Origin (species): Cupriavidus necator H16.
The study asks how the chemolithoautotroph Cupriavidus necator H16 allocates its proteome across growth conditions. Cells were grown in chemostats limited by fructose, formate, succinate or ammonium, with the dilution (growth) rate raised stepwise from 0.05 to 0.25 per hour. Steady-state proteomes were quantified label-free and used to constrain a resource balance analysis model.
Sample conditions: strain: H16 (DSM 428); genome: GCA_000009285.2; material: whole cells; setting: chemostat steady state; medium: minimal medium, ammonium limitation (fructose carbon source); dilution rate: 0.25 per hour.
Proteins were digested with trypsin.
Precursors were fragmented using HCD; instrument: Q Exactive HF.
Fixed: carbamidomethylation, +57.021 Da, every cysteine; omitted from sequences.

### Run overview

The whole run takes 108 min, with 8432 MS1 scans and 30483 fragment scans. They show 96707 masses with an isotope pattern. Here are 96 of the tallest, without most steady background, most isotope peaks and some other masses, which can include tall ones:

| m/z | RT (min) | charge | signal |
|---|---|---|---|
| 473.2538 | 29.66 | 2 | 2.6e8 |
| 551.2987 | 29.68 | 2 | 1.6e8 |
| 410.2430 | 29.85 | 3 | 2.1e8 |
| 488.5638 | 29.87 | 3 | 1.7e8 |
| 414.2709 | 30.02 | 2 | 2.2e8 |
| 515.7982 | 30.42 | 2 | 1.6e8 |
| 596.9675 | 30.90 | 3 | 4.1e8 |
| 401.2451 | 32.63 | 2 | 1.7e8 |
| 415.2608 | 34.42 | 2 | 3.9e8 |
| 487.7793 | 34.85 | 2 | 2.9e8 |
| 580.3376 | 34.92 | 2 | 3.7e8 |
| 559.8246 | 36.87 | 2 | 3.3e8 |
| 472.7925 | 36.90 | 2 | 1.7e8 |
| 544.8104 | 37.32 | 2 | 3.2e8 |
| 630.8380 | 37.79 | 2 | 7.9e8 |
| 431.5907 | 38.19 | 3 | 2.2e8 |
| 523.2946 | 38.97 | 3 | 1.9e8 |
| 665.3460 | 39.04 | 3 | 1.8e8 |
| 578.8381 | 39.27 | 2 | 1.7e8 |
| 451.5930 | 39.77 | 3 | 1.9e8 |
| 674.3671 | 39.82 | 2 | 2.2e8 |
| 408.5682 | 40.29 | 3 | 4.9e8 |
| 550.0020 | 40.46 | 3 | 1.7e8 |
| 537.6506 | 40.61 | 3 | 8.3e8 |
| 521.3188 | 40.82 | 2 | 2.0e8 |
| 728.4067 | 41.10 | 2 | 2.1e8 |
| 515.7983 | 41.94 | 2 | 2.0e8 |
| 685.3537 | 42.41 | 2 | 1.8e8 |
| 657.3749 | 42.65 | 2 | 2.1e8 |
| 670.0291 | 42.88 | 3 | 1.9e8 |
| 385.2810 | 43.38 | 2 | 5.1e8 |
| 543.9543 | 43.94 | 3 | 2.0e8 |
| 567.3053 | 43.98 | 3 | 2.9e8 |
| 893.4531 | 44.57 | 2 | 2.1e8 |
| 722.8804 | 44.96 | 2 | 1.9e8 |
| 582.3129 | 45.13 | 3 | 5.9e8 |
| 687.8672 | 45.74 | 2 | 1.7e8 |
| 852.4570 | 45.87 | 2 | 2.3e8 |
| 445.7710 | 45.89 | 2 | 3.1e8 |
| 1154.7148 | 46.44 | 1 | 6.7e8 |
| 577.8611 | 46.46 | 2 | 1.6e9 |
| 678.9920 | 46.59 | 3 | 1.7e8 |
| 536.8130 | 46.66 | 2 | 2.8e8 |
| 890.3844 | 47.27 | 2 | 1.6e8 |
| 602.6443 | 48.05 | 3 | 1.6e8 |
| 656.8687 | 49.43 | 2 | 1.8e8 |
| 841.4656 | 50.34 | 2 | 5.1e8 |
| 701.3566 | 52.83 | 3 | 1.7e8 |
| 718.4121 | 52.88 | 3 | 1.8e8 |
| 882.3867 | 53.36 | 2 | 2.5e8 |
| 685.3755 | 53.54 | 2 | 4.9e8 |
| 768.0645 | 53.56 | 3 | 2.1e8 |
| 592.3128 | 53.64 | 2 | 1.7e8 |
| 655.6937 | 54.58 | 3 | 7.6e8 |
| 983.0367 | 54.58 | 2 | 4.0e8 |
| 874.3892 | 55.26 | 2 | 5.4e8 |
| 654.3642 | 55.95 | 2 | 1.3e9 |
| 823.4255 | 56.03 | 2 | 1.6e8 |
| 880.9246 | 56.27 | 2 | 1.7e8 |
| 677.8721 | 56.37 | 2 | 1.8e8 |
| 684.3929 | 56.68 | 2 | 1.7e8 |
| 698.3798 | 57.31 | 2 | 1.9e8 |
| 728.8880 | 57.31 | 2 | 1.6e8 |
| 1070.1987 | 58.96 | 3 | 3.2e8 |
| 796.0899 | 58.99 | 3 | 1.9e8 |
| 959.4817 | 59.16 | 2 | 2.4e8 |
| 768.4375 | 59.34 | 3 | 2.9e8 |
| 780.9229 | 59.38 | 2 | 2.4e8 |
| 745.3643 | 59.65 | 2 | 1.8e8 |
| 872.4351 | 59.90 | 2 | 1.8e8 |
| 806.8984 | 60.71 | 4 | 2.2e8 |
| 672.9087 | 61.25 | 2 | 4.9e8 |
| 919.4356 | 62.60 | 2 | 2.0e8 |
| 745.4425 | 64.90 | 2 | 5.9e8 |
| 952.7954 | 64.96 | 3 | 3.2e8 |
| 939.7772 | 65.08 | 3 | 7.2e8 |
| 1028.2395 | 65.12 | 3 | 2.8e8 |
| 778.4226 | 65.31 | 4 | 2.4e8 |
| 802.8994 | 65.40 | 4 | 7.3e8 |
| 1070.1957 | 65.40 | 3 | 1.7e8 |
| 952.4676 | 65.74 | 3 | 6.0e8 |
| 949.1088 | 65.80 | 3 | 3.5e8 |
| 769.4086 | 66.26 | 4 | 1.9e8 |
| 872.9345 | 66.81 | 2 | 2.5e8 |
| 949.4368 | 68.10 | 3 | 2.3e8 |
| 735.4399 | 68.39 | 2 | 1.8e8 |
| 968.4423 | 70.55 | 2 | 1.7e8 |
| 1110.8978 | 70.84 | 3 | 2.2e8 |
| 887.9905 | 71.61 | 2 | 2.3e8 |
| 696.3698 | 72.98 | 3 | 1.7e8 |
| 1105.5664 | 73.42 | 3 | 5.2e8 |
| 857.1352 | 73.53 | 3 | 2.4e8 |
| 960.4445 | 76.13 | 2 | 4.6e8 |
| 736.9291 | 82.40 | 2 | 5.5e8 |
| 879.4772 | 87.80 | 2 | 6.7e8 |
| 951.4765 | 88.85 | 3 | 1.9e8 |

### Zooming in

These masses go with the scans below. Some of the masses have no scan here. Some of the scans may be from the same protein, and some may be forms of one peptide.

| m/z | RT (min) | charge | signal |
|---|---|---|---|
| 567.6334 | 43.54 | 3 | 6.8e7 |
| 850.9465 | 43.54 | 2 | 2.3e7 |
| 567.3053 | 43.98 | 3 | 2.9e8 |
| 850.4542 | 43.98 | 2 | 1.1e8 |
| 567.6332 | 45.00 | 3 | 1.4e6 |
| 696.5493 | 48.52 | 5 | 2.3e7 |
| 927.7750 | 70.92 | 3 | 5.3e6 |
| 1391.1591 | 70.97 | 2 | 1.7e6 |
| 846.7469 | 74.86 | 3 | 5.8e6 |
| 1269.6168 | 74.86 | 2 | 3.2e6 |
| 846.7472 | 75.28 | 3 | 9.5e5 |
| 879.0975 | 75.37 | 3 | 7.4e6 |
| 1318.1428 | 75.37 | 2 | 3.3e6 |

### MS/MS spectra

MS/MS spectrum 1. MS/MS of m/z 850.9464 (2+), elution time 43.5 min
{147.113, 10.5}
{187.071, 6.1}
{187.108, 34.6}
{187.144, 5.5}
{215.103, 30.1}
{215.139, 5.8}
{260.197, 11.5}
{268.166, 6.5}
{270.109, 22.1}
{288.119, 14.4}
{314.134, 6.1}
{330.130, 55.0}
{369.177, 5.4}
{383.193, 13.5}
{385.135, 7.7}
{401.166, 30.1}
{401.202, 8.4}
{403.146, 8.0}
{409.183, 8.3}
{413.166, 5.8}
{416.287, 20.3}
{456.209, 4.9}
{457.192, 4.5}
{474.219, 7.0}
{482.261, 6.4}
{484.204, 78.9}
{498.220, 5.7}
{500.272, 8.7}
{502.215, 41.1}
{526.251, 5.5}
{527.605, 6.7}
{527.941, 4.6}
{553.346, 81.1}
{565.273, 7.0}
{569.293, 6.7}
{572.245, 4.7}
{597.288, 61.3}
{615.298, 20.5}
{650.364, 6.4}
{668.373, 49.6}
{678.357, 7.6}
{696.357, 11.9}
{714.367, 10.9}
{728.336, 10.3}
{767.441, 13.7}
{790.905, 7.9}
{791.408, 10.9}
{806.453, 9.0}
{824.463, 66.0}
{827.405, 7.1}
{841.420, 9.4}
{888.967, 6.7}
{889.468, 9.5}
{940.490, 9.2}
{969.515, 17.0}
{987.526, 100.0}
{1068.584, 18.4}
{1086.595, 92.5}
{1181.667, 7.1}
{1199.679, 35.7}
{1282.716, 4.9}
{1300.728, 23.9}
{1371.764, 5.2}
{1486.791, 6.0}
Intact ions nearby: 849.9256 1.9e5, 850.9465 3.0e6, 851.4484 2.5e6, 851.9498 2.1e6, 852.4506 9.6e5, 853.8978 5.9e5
Annotated peaks: {"y1": 147.11, "DA internal": 187.07, "a2": 187.11, "TI-CO internal": 187.14, "b2": 215.10, "TI internal": 215.14, "y2": 260.20, "DAT-H2O internal": 270.11, "DAT internal": 288.12, "b3": 330.13, "b4": 401.17, "DATI internal": 401.20, "GVN[Deamidated]H internal": 409.18, "y4": 416.29, "a5": 474.22, "b5-H2O": 484.20, "b5": 502.22, "y5": 553.35, "b6-H2O": 597.29, "b6": 615.30, "y6": 668.37, "b7-H2O": 696.36, "b7": 714.37, "y7": 767.44, "y8": 824.46, "y9": 987.53, "y10": 1086.60, "y11": 1199.68, "y12-H2O": 1282.72, "y12": 1300.73, "y13": 1371.76, "y14": 1486.79}
Call: DVDATIVYGVN[Deamidated]HGVLK
Estimated probability: 99%

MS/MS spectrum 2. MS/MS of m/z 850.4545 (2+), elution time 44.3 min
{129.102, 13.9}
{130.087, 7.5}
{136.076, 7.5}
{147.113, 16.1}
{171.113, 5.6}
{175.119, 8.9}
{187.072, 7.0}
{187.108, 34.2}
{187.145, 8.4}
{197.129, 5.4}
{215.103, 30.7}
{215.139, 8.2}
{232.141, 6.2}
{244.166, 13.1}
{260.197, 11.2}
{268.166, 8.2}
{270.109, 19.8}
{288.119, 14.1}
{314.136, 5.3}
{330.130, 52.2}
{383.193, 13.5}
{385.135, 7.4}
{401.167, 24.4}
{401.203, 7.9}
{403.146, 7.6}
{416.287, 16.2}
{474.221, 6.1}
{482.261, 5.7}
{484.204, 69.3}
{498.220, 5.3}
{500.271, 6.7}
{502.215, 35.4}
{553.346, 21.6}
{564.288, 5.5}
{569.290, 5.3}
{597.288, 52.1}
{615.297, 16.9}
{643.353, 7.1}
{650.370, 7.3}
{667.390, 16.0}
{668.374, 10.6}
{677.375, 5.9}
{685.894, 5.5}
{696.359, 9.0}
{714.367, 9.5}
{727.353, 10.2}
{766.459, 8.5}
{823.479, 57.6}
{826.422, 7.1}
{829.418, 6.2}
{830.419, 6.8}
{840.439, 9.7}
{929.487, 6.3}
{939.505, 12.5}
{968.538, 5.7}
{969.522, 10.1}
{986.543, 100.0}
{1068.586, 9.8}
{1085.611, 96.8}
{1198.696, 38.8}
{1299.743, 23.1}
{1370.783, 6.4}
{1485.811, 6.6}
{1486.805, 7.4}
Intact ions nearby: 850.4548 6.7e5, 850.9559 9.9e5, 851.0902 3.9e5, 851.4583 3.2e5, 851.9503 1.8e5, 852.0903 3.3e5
Relative to scan 1, this peptide measures about 0.98 Da lighter. Shared peaks include scan 1's b4, b5, b6, b7, y1, y2, y4 and y5. Moved by the same mass: that scan's y6 to 667.39, y7 to 766.46, y8 to 823.48, y9 to 986.54, y10 to 1085.61.
Annotated peaks: {"y1-H2O": 129.10, "y1-NH3": 130.09, "imm. Y": 136.08, "y1": 147.11, "DA internal": 187.07, "a2": 187.11, "TI-CO internal": 187.15, "TI-H2O internal": 197.13, "b2": 215.10, "TI internal": 215.14, "y2": 260.20, "DAT-H2O internal": 270.11, "DAT internal": 288.12, "b3": 330.13, "b4": 401.17, "DATI internal": 401.20, "y4": 416.29, "a5": 474.22, "b5-H2O": 484.20, "b5": 502.22, "y5": 553.35, "b6-H2O": 597.29, "b6": 615.30, "y12++": 650.37, "y6": 667.39, "y13-NH3++": 677.38, "y13++": 685.89, "b7-H2O": 696.36, "b7": 714.37, "y7": 766.46, "y8": 823.48, "y9-NH3": 969.52, "y9": 986.54, "y10-NH3": 1068.59, "y10": 1085.61, "y11": 1198.70, "y12": 1299.74, "y13": 1370.78, "y14": 1485.81, "y14 iso1": 1486.81}
Call: DVDATIVYGVNHGVLK
Estimated probability: 99%

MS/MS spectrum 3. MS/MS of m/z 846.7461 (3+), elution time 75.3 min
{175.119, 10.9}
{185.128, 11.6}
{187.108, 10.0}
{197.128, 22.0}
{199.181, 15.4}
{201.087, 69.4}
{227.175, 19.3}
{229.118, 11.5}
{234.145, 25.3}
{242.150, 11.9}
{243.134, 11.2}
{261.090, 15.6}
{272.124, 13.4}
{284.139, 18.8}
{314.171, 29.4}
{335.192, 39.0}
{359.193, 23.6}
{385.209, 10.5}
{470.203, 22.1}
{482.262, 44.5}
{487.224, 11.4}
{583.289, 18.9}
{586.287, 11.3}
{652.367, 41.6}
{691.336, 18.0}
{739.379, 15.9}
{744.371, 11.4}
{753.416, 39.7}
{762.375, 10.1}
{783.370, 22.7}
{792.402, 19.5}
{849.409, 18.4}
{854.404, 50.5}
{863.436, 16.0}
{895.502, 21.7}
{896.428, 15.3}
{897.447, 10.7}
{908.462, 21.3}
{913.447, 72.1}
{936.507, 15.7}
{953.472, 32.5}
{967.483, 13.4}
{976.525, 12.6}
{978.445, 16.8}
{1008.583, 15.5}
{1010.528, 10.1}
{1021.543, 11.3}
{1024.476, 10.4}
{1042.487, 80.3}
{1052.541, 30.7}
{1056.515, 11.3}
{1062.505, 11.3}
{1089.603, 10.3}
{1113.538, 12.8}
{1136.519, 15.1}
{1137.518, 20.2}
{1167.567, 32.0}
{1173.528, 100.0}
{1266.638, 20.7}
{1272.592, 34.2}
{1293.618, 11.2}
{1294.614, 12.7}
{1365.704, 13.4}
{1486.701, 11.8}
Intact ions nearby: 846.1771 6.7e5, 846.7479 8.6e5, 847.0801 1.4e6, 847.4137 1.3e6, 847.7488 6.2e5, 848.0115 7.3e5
Annotated peaks: {"b2": 201.09, "y2": 234.15, "EL internal": 243.13, "ME internal": 261.09, "GVD internal": 272.12, "PW internal": 284.14, "b3": 314.17, "y3": 335.19, "LGVD internal": 385.21, "PWGE internal": 470.20, "y4": 482.26, "PWGEL internal": 583.29, "y6": 652.37, "y7": 753.42, "b7": 783.37, "y8": 913.45, "b9": 953.47, "y9-H2O": 1024.48, "y9": 1042.49, "b10": 1052.54, "b11": 1167.57, "y10": 1173.53, "b12": 1266.64, "y11": 1272.59, "b13": 1365.70, "y13": 1486.70}
Call: AELPWGELGVDVVMECTGLFTSK
Estimated probability: 99%

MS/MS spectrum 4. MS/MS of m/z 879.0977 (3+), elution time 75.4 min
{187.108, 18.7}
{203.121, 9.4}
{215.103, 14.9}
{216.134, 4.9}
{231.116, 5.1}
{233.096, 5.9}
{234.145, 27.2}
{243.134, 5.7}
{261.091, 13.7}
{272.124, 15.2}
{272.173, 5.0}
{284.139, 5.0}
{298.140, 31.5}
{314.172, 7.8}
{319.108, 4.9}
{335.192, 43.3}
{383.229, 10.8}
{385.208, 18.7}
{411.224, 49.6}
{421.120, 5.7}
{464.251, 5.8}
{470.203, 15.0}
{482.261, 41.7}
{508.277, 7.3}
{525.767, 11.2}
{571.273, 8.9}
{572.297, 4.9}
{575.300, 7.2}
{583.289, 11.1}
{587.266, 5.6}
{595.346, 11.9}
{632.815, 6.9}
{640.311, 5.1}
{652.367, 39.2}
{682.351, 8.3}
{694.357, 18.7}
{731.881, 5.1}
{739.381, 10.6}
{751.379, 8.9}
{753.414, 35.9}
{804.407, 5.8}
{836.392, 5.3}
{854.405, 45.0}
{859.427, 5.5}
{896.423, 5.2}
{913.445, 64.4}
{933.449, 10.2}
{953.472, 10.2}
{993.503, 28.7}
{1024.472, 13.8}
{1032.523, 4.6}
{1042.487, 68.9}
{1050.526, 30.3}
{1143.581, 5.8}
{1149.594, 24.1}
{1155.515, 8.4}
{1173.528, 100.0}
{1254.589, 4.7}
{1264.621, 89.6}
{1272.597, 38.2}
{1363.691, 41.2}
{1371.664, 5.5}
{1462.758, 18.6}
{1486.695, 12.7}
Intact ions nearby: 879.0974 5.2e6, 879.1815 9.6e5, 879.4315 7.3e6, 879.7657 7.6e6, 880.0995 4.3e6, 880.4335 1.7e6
Compared with scan 3, the neutral mass is about 97.05 Da heavier. Recurring here: scan 3's y4, y6, y7, y8, y9, y10, y11 and y13. Shifted by that mass: scan 3's b2 to 298.14 (b3 here), b3 to 411.22 (b4 here), b9 to 1050.53 (b10 here), b10 to 1149.59 (b11 here), b11 to 1264.62 (b12 here).
Annotated peaks: {"VD-CO internal": 187.11, "VM-CO internal": 203.12, "VD internal": 215.10, "y2-H2O": 216.13, "VM internal": 231.12, "ME-CO internal": 233.10, "y2": 234.15, "EL internal": 243.13, "ME internal": 261.09, "GVD internal": 272.12, "PW internal": 284.14, "b3": 298.14, "AEL internal": 314.17, "CTG internal": 319.11, "y3": 335.19, "a4": 383.23, "LGVD internal": 385.21, "b4": 411.22, "MEC internal": 421.12, "y4-H2O": 464.25, "PWGE internal": 470.20, "y4": 482.26, "b5": 508.28, "PWGEL internal": 583.29, "y10++": 587.27, "y5": 595.35, "PWGELG internal": 640.31, "y6": 652.37, "b6": 694.36, "b7": 751.38, "y7": 753.41, "y8-NH3": 896.42, "y8": 913.45, "b9": 993.50, "y9-H2O": 1024.47, "b10-H2O": 1032.52, "y9": 1042.49, "b10": 1050.53, "b11": 1149.59, "y10-H2O": 1155.52, "y10": 1173.53, "y11-H2O": 1254.59, "b12": 1264.62, "y11": 1272.60, "b13": 1363.69, "y12": 1371.66, "b14": 1462.76, "y13": 1486.70}
Call: PAELPWGELGVDVVMECTGLFTSK
Estimated probability: 99%

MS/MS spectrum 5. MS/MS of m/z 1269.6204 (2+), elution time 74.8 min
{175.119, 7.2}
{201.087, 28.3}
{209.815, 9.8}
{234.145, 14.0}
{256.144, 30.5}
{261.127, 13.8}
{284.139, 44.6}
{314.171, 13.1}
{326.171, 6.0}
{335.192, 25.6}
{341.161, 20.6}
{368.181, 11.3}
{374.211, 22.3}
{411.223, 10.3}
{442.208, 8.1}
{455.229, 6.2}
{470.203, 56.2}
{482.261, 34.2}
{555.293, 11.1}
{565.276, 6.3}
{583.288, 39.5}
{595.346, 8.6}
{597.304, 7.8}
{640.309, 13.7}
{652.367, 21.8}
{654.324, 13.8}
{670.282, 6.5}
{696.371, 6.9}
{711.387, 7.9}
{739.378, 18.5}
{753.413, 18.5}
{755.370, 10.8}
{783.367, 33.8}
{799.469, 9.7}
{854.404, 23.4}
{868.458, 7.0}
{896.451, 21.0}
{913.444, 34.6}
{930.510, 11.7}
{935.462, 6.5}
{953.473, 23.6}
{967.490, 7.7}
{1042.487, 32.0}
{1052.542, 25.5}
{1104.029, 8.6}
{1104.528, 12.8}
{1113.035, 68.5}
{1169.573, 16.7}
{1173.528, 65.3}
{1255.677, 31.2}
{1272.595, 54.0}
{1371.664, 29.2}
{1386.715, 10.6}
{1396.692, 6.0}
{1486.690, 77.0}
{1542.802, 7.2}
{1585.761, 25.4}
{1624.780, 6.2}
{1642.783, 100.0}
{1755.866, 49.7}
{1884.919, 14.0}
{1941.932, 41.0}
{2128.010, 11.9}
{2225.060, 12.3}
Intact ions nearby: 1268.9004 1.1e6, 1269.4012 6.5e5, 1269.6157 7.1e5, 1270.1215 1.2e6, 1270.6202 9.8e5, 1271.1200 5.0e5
Same neutral mass as scan 3, at another charge and at about the same time. Shared peaks include that scan's y4, y6, y7, y8, y9, y10, y11 and y13.
Annotated peaks: {"b2": 201.09, "y2": 234.15, "PW-CO internal": 256.14, "PW internal": 284.14, "b3": 314.17, "y3": 335.19, "PWG internal": 341.16, "b4": 411.22, "PWGE internal": 470.20, "y4": 482.26, "PWGEL internal": 583.29, "y5": 595.35, "b5": 597.30, "PWGELG internal": 640.31, "y6": 652.37, "b6": 654.32, "y7": 753.41, "a7": 755.37, "b7": 783.37, "a8": 868.46, "b8": 896.45, "y8": 913.44, "b9-H2O": 935.46, "b9": 953.47, "y9": 1042.49, "b10": 1052.54, "y20-H2O++": 1104.03, "y20-NH3++": 1104.53, "y20++": 1113.04, "y21++": 1169.57, "y10": 1173.53, "y11": 1272.60, "y12": 1371.66, "y13": 1486.69, "y14": 1585.76, "y15-H2O": 1624.78, "y15": 1642.78, "y16": 1755.87, "y17": 1884.92, "y18": 1941.93, "y19": 2128.01, "y20": 2225.06}
Call: AELPWGELGVDVVMECTGLFTSK
Estimated probability: 99%

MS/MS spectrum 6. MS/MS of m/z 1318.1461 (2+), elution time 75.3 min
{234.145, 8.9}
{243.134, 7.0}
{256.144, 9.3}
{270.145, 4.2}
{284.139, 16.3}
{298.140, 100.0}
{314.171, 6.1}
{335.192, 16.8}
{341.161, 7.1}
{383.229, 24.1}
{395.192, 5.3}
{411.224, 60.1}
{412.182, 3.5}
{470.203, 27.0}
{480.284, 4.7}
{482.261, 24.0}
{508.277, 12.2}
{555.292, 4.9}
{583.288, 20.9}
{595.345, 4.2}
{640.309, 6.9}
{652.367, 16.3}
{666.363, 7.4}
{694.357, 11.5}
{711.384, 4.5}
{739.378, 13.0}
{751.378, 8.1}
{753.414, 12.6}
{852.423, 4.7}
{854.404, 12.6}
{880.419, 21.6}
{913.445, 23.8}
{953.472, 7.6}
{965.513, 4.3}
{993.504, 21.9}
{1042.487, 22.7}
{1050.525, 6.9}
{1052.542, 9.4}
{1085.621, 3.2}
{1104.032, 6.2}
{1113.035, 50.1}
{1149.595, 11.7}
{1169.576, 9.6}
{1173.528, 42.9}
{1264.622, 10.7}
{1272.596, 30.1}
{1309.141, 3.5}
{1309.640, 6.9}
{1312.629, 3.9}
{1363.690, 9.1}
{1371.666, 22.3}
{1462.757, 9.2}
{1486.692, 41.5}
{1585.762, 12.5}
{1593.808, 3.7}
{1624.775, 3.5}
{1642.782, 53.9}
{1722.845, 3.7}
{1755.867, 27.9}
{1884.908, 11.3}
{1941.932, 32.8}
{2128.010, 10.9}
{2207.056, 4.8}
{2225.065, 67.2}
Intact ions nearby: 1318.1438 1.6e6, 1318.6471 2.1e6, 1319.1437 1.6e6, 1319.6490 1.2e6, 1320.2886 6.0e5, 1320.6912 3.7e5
Same neutral mass as scan 4, at another charge and at about the same time. Shared peaks include scan 4's y6, y7, y8, y9, y10, y11, y12 and y13.
Annotated peaks: {"y2": 234.15, "EL internal": 243.13, "PW-CO internal": 256.14, "a3": 270.15, "PW internal": 284.14, "b3": 298.14, "AEL internal": 314.17, "y3": 335.19, "PWG internal": 341.16, "a4": 383.23, "b4": 411.22, "PWGE internal": 470.20, "a5": 480.28, "y4": 482.26, "b5": 508.28, "PWGEL internal": 583.29, "y5": 595.35, "PWGELG internal": 640.31, "y6": 652.37, "a6": 666.36, "b6": 694.36, "b7": 751.38, "y7": 753.41, "a8": 852.42, "b8": 880.42, "y8": 913.45, "a9": 965.51, "b9": 993.50, "y9": 1042.49, "b10": 1050.53, "y20-H2O++": 1104.03, "y20++": 1113.04, "b11": 1149.60, "y21++": 1169.58, "y10": 1173.53, "b12": 1264.62, "y11": 1272.60, "precursor-H2O++": 1309.14, "precursor-NH3++": 1309.64, "b13": 1363.69, "y12": 1371.67, "b14": 1462.76, "y13": 1486.69, "y14": 1585.76, "b15": 1593.81, "y15-H2O": 1624.78, "y15": 1642.78, "b16": 1722.85, "y16": 1755.87, "y17": 1884.91, "y18": 1941.93, "y19": 2128.01, "y20-H2O": 2207.06, "y20": 2225.07}
Call: PAELPWGELGVDVVMECTGLFTSK
Estimated probability: 99%

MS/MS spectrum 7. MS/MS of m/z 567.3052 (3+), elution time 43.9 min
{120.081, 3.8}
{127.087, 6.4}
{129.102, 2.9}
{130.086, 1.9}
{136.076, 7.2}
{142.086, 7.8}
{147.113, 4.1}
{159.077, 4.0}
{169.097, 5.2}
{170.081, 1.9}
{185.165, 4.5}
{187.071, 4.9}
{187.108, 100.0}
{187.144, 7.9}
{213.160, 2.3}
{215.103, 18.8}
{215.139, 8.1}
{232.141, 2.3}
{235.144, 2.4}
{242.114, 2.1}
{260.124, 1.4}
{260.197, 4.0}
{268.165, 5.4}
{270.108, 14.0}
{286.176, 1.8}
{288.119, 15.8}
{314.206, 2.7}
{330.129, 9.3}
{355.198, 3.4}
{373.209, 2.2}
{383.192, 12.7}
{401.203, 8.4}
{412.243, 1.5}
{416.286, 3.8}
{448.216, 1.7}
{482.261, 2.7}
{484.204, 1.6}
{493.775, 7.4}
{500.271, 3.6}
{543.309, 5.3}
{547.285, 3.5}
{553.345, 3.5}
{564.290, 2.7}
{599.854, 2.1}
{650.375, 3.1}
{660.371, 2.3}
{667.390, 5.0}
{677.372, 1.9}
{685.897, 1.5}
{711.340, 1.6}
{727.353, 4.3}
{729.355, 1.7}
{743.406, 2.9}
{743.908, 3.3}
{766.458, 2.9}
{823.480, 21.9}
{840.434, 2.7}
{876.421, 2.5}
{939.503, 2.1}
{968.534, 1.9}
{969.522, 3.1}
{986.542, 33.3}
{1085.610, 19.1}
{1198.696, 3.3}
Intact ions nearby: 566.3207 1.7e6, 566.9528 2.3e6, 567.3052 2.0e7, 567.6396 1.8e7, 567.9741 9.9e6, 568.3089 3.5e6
The same neutral mass as scan 2, at another charge and at about the same time. Recurring here: that scan's y6, y7, y8, y9, y10, y11, y12++ and y13++.
Annotated peaks: {"y1-H2O": 129.10, "y1-NH3": 130.09, "imm. Y": 136.08, "y1": 147.11, "DA-CO internal": 159.08, "IV-CO internal": 185.17, "DA internal": 187.07, "a2": 187.11, "TI-CO internal": 187.14, "IV internal": 213.16, "b2": 215.10, "TI internal": 215.14, "y2": 260.20, "ATI-H2O internal": 268.17, "DAT-H2O internal": 270.11, "ATI internal": 286.18, "DAT internal": 288.12, "TIV internal": 314.21, "b3": 330.13, "DATI internal": 401.20, "y8++": 412.24, "y4": 416.29, "b5-H2O": 484.20, "y9++": 493.78, "y10++": 543.31, "y5": 553.35, "y11++": 599.85, "y12++": 650.38, "y6": 667.39, "y13++": 685.90, "y14++": 743.41, "y14++ iso1": 743.91, "y7": 766.46, "y8": 823.48, "y9-NH3": 969.52, "y9": 986.54, "y10": 1085.61, "y11": 1198.70}
Call: DVDATIVYGVNHGVLK
Estimated probability: 99%

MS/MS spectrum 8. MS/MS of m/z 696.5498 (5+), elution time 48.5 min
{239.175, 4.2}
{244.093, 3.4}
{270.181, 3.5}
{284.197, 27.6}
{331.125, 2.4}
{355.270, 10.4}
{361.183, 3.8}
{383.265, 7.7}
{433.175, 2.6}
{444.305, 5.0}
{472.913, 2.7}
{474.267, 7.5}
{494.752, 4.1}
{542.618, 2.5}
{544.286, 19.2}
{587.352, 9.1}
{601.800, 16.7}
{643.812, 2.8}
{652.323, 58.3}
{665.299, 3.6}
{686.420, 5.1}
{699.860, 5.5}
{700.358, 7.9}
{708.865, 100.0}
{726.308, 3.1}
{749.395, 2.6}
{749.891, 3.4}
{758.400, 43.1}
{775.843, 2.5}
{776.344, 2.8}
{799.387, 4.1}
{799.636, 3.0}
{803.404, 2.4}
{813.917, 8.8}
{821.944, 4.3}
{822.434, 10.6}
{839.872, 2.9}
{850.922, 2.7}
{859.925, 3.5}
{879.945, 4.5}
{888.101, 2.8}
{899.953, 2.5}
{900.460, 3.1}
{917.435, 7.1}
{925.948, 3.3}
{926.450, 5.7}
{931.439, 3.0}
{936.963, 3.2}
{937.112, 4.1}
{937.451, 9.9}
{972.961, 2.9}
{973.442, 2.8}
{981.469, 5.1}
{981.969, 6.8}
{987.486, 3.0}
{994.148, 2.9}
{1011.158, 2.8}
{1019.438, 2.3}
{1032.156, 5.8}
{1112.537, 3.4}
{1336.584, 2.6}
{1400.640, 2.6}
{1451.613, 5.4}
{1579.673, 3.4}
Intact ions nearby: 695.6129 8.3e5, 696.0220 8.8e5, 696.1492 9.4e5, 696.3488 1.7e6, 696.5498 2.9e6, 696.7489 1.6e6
Annotated peaks: {"DQ internal": 244.09, "GLV internal": 270.18, "b3": 284.20, "TND internal": 331.13, "a4": 355.27, "b4": 383.27, "N[Deamidated]GLM[Oxidation] internal": 433.18, "y3": 444.31, "y11+++": 472.91, "y7++": 494.75, "y8++": 544.29, "y9++": 601.80, "y10-NH3++": 643.81, "y10++": 652.32, "y11-H2O++": 699.86, "y11-NH3++": 700.36, "y11++": 708.87, "y12-H2O++": 749.40, "y12-NH3++": 749.89, "y12++": 758.40, "y13-NH3++": 813.92, "y13++": 822.43, "b16-H2O++": 850.92, "b16++": 859.93, "y14++": 879.95, "y22+++": 888.10, "b17++": 917.44, "y15++": 936.96, "y23+++": 937.11, "y23+++ iso1": 937.45, "b18-NH3++": 972.96, "b18++": 981.47, "b18++ iso1": 981.97, "y16++": 987.49, "y26+++": 1032.16, "y18++": 1112.54}
Call: LGLVN[Deamidated]GLM[Oxidation]TTVHSYTNDQVLTDVYHEDLRR with an M+2 precursor
Estimated probability: 90%

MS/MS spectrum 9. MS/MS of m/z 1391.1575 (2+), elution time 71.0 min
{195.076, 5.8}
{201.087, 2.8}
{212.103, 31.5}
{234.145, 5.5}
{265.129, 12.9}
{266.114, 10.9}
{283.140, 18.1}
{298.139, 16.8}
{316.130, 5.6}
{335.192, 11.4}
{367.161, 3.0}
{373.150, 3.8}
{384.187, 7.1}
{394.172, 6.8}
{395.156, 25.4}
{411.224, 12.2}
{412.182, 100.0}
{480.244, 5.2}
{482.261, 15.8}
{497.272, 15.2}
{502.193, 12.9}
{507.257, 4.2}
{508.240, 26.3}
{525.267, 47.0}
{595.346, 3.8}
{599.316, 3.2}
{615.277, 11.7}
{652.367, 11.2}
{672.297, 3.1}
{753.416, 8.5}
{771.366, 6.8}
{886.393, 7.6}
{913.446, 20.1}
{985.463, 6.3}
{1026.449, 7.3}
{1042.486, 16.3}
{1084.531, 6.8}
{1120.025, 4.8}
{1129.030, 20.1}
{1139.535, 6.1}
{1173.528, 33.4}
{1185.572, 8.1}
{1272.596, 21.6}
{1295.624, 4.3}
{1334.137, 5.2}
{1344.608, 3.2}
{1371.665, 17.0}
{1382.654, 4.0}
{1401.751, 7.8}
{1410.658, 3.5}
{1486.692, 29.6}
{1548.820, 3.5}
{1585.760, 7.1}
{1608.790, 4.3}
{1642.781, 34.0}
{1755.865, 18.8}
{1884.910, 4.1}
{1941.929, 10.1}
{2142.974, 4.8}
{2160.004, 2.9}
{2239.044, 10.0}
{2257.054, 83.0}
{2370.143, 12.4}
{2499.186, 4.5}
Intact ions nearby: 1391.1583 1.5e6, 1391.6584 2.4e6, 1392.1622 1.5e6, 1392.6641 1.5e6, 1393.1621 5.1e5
Compared with scan 6, this peptide measures about 146.02 Da heavier. Recurring here: scan 6's y11, y12, y13, y14, y15, y16, y17 and y18. Moved by the same mass: that scan's b8 to 1026.45 (b9 here), b9 to 1139.54 (b10 here), b11 to 1295.62 (b12 here), b12 to 1410.66 (b13 here), b14 to 1608.79 (b15 here).
Annotated peaks: {"b2-NH3": 195.08, "AE internal": 201.09, "b2": 212.10, "y2": 234.15, "b3-H2O": 265.13, "b3-NH3": 266.11, "b3": 283.14, "PAE internal": 298.14, "PW[Dioxidation] internal": 316.13, "y3": 335.19, "PW[Dioxidation]G internal": 373.15, "a4": 384.19, "b4-H2O": 394.17, "b4-NH3": 395.16, "PAEL internal": 411.22, "b4": 412.18, "y4": 482.26, "a5": 497.27, "PW[Dioxidation]GE internal": 502.19, "b5-H2O": 507.26, "b5-NH3": 508.24, "b5": 525.27, "y5": 595.35, "PW[Dioxidation]GEL internal": 615.28, "y6": 652.37, "PW[Dioxidation]GELG internal": 672.30, "y7": 753.42, "y8": 913.45, "b9": 1026.45, "y9": 1042.49, "y20-H2O++": 1120.03, "y20++": 1129.03, "b10": 1139.54, "y10": 1173.53, "y21++": 1185.57, "y11": 1272.60, "b12": 1295.62, "y24++": 1334.14, "y12": 1371.67, "precursor-NH3++": 1382.65, "b13": 1410.66, "y13": 1486.69, "y14": 1585.76, "b15": 1608.79, "y15": 1642.78, "y16": 1755.87, "y17": 1884.91, "y18": 1941.93, "y19-NH3": 2142.97, "y19": 2160.00, "y20-H2O": 2239.04, "y20": 2257.05, "y21": 2370.14, "y22": 2499.19}
Call: NPAELPW[Dioxidation]GELGVDVVMECTGLFTSK
Estimated probability: 90%

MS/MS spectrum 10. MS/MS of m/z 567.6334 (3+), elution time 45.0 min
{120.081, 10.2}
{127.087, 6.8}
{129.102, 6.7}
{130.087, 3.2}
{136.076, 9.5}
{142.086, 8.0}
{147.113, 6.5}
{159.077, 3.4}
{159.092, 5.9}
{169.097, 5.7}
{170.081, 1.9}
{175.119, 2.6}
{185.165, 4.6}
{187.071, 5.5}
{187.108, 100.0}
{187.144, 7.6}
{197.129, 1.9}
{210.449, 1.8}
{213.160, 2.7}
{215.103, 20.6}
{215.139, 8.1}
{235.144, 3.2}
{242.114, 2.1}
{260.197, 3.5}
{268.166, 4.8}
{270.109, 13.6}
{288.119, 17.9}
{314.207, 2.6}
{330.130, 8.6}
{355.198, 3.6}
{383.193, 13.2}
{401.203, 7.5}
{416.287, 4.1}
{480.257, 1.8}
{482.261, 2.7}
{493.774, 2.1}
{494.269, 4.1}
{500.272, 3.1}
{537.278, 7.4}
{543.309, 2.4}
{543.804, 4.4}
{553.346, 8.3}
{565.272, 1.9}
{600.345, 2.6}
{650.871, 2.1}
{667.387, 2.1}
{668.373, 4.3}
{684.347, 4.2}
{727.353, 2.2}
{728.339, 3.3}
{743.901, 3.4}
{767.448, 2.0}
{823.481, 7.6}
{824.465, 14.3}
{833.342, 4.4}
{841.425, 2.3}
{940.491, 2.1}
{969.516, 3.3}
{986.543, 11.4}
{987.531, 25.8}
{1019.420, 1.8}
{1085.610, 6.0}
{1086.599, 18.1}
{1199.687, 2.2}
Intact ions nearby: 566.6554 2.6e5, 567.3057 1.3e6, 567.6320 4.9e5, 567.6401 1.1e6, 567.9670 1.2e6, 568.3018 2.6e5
Same neutral mass as scan 1, at another charge. Recurring here: that scan's y4, y5, y6, y7, y8, y9, y10 and y11.
Annotated peaks: {"y1-H2O": 129.10, "y1-NH3": 130.09, "imm. Y": 136.08, "y1": 147.11, "DA-CO internal": 159.08, "IV-CO internal": 185.17, "DA internal": 187.07, "a2": 187.11, "TI-CO internal": 187.14, "TI-H2O internal": 197.13, "IV internal": 213.16, "b2": 215.10, "TI internal": 215.14, "y2": 260.20, "DAT-H2O internal": 270.11, "DAT internal": 288.12, "TIV internal": 314.21, "b3": 330.13, "DATI internal": 401.20, "y4": 416.29, "y9++": 494.27, "y10++": 543.80, "y5": 553.35, "y11++": 600.35, "y12++": 650.87, "y6": 668.37, "y14++": 743.90, "y7": 767.45, "y8": 824.47, "y9": 987.53, "y10": 1086.60, "y11": 1199.69}
Call: DVDATIVYGVN[Deamidated]HGVLK
Estimated probability: 98%

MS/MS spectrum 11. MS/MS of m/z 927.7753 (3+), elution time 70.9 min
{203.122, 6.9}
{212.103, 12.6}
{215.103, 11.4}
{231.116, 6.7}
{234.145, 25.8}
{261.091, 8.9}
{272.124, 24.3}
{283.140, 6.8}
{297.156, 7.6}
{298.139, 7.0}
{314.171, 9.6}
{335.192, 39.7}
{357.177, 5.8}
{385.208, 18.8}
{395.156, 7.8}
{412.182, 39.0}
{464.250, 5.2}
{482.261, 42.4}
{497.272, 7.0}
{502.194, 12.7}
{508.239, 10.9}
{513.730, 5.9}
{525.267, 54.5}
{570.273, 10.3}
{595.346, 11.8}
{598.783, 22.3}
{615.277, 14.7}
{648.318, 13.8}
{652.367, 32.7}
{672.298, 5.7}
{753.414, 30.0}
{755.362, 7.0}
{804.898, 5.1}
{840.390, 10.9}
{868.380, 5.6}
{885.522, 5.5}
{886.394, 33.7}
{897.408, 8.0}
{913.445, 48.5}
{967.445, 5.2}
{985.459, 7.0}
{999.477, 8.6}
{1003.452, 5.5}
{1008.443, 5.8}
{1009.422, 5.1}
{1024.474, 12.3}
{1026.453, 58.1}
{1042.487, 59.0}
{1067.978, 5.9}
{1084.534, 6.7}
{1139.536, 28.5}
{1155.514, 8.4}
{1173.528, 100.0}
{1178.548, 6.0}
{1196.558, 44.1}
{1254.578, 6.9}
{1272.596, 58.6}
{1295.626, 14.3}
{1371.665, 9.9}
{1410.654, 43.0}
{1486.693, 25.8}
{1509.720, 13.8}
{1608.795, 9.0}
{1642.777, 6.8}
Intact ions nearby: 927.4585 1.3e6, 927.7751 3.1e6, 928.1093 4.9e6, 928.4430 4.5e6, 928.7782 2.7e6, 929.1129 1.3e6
The same neutral mass as scan 9, at another charge and at about the same time. The peaks in common include that scan's y7, y8, y9, y10, y11, y12, y13 and y15.
Annotated peaks: {"VM-CO internal": 203.12, "b2": 212.10, "VD internal": 215.10, "VM internal": 231.12, "y2": 234.15, "ME internal": 261.09, "GVD internal": 272.12, "b3": 283.14, "PAE internal": 298.14, "AEL internal": 314.17, "y3": 335.19, "GELG internal": 357.18, "LGVD internal": 385.21, "b4-NH3": 395.16, "b4": 412.18, "y4-H2O": 464.25, "y4": 482.26, "a5": 497.27, "PW[Dioxidation]GE internal": 502.19, "b5-NH3": 508.24, "b5": 525.27, "y5": 595.35, "PW[Dioxidation]GEL internal": 615.28, "y6": 652.37, "PW[Dioxidation]GELG internal": 672.30, "y7": 753.41, "b7": 840.39, "b8": 897.41, "y8": 913.45, "b9-H2O": 1008.44, "b9-NH3": 1009.42, "y9-H2O": 1024.47, "b9": 1026.45, "y9": 1042.49, "b10": 1139.54, "y10-H2O": 1155.51, "y10": 1173.53, "b11-H2O": 1178.55, "b11": 1196.56, "y11-H2O": 1254.58, "y11": 1272.60, "b12": 1295.63, "y12": 1371.67, "b13": 1410.65, "y13": 1486.69, "b14": 1509.72, "b15": 1608.80, "y15": 1642.78}
Call: NPAELPW[Dioxidation]GELGVDVVMECTGLFTSK
Estimated probability: 65%
Alternatives: PNAELPW[Dioxidation]GELGVDVVMECTGLFTSK (25%)

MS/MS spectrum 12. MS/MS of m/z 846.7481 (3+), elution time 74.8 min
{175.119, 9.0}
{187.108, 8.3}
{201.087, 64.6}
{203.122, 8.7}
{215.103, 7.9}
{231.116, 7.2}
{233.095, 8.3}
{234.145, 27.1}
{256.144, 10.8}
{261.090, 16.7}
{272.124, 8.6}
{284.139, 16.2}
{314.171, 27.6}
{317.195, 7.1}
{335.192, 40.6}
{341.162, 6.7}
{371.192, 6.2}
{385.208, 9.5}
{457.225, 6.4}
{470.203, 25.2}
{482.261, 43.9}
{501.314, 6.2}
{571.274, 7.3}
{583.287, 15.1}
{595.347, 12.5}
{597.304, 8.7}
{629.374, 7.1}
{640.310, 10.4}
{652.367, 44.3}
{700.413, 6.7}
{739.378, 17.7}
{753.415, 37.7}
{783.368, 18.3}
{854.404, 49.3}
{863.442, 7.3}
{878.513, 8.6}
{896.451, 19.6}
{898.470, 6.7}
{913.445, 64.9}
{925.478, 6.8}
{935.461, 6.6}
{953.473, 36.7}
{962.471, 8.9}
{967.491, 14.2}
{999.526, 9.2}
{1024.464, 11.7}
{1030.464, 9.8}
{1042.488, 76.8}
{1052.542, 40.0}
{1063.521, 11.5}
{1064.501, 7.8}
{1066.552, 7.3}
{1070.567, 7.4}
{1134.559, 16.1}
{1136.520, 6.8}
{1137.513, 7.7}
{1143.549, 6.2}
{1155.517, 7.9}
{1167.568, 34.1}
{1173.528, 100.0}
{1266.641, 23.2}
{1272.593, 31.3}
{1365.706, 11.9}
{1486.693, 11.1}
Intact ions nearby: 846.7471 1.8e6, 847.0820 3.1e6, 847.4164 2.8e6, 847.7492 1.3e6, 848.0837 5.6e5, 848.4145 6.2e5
Same neutral mass as scan 5, at another charge and at about the same time. Recurring here: that scan's y5, y6, y7, y8, y9, y10, y11 and y13.
Annotated peaks: {"VD-CO internal": 187.11, "b2": 201.09, "VM-CO internal": 203.12, "VD internal": 215.10, "VM internal": 231.12, "ME-CO internal": 233.10, "y2": 234.15, "PW-CO internal": 256.14, "ME internal": 261.09, "GVD internal": 272.12, "PW internal": 284.14, "b3": 314.17, "y3": 335.19, "PWG internal": 341.16, "GVDV internal": 371.19, "LGVD internal": 385.21, "y8++": 457.23, "PWGE internal": 470.20, "y4": 482.26, "PWGEL internal": 583.29, "y5": 595.35, "b5": 597.30, "PWGELG internal": 640.31, "y6": 652.37, "y7": 753.42, "b7": 783.37, "b8": 896.45, "y8": 913.45, "a9": 925.48, "b9-H2O": 935.46, "b9": 953.47, "y18-H2O++": 962.47, "y9": 1042.49, "b10": 1052.54, "y19++": 1064.50, "y10-H2O": 1155.52, "b11": 1167.57, "y10": 1173.53, "b12": 1266.64, "y11": 1272.59, "b13": 1365.71, "y13": 1486.69}
Call: AELPWGELGVDVVMECTGLFTSK
Estimated probability: 99%

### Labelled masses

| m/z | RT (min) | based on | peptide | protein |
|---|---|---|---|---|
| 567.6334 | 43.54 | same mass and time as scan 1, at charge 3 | DVDATIVYGVN[Deamidated]HGVLK | cbbGC (or a close relative) |
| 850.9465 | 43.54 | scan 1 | DVDATIVYGVN[Deamidated]HGVLK | cbbGC (or a close relative) |
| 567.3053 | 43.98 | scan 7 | DVDATIVYGVNHGVLK | cbbGC (or a close relative) |
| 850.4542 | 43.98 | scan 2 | DVDATIVYGVNHGVLK | cbbGC (or a close relative) |
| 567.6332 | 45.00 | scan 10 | DVDATIVYGVN[Deamidated]HGVLK | cbbGC (or a close relative) |
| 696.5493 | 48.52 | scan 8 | LGLVN[Deamidated]GLM[Oxidation]TTVHSYTNDQVLTDVYHEDLRR with an M+2 precursor | cbbGC |
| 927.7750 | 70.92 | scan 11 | NPAELPW[Dioxidation]GELGVDVVMECTGLFTSK (uncertain) | cbbGC (or a close relative), if the peptide is right |
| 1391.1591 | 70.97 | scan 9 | NPAELPW[Dioxidation]GELGVDVVMECTGLFTSK | cbbGC (or a close relative) |
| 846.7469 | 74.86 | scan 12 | AELPWGELGVDVVMECTGLFTSK | cbbGC (or a close relative) |
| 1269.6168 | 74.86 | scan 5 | AELPWGELGVDVVMECTGLFTSK | cbbGC (or a close relative) |
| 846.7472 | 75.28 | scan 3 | AELPWGELGVDVVMECTGLFTSK | cbbGC (or a close relative) |
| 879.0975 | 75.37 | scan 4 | PAELPWGELGVDVVMECTGLFTSK | cbbGC (or a close relative) |
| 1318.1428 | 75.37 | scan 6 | PAELPWGELGVDVVMECTGLFTSK | cbbGC (or a close relative) |

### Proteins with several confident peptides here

- Scans 1, 2, 3, 4, 5, 6, 7, 8, 9, 10 and 12: 5 peptides of Glyceraldehyde-3-phosphate dehydrogenase, chromosomal (cbbGC, P50321). These scans cover residues 82-106, 129-144 and 171-200 of its 336 residues. 4 of the peptides could also come from a close relative. Scan 11 may belong here too.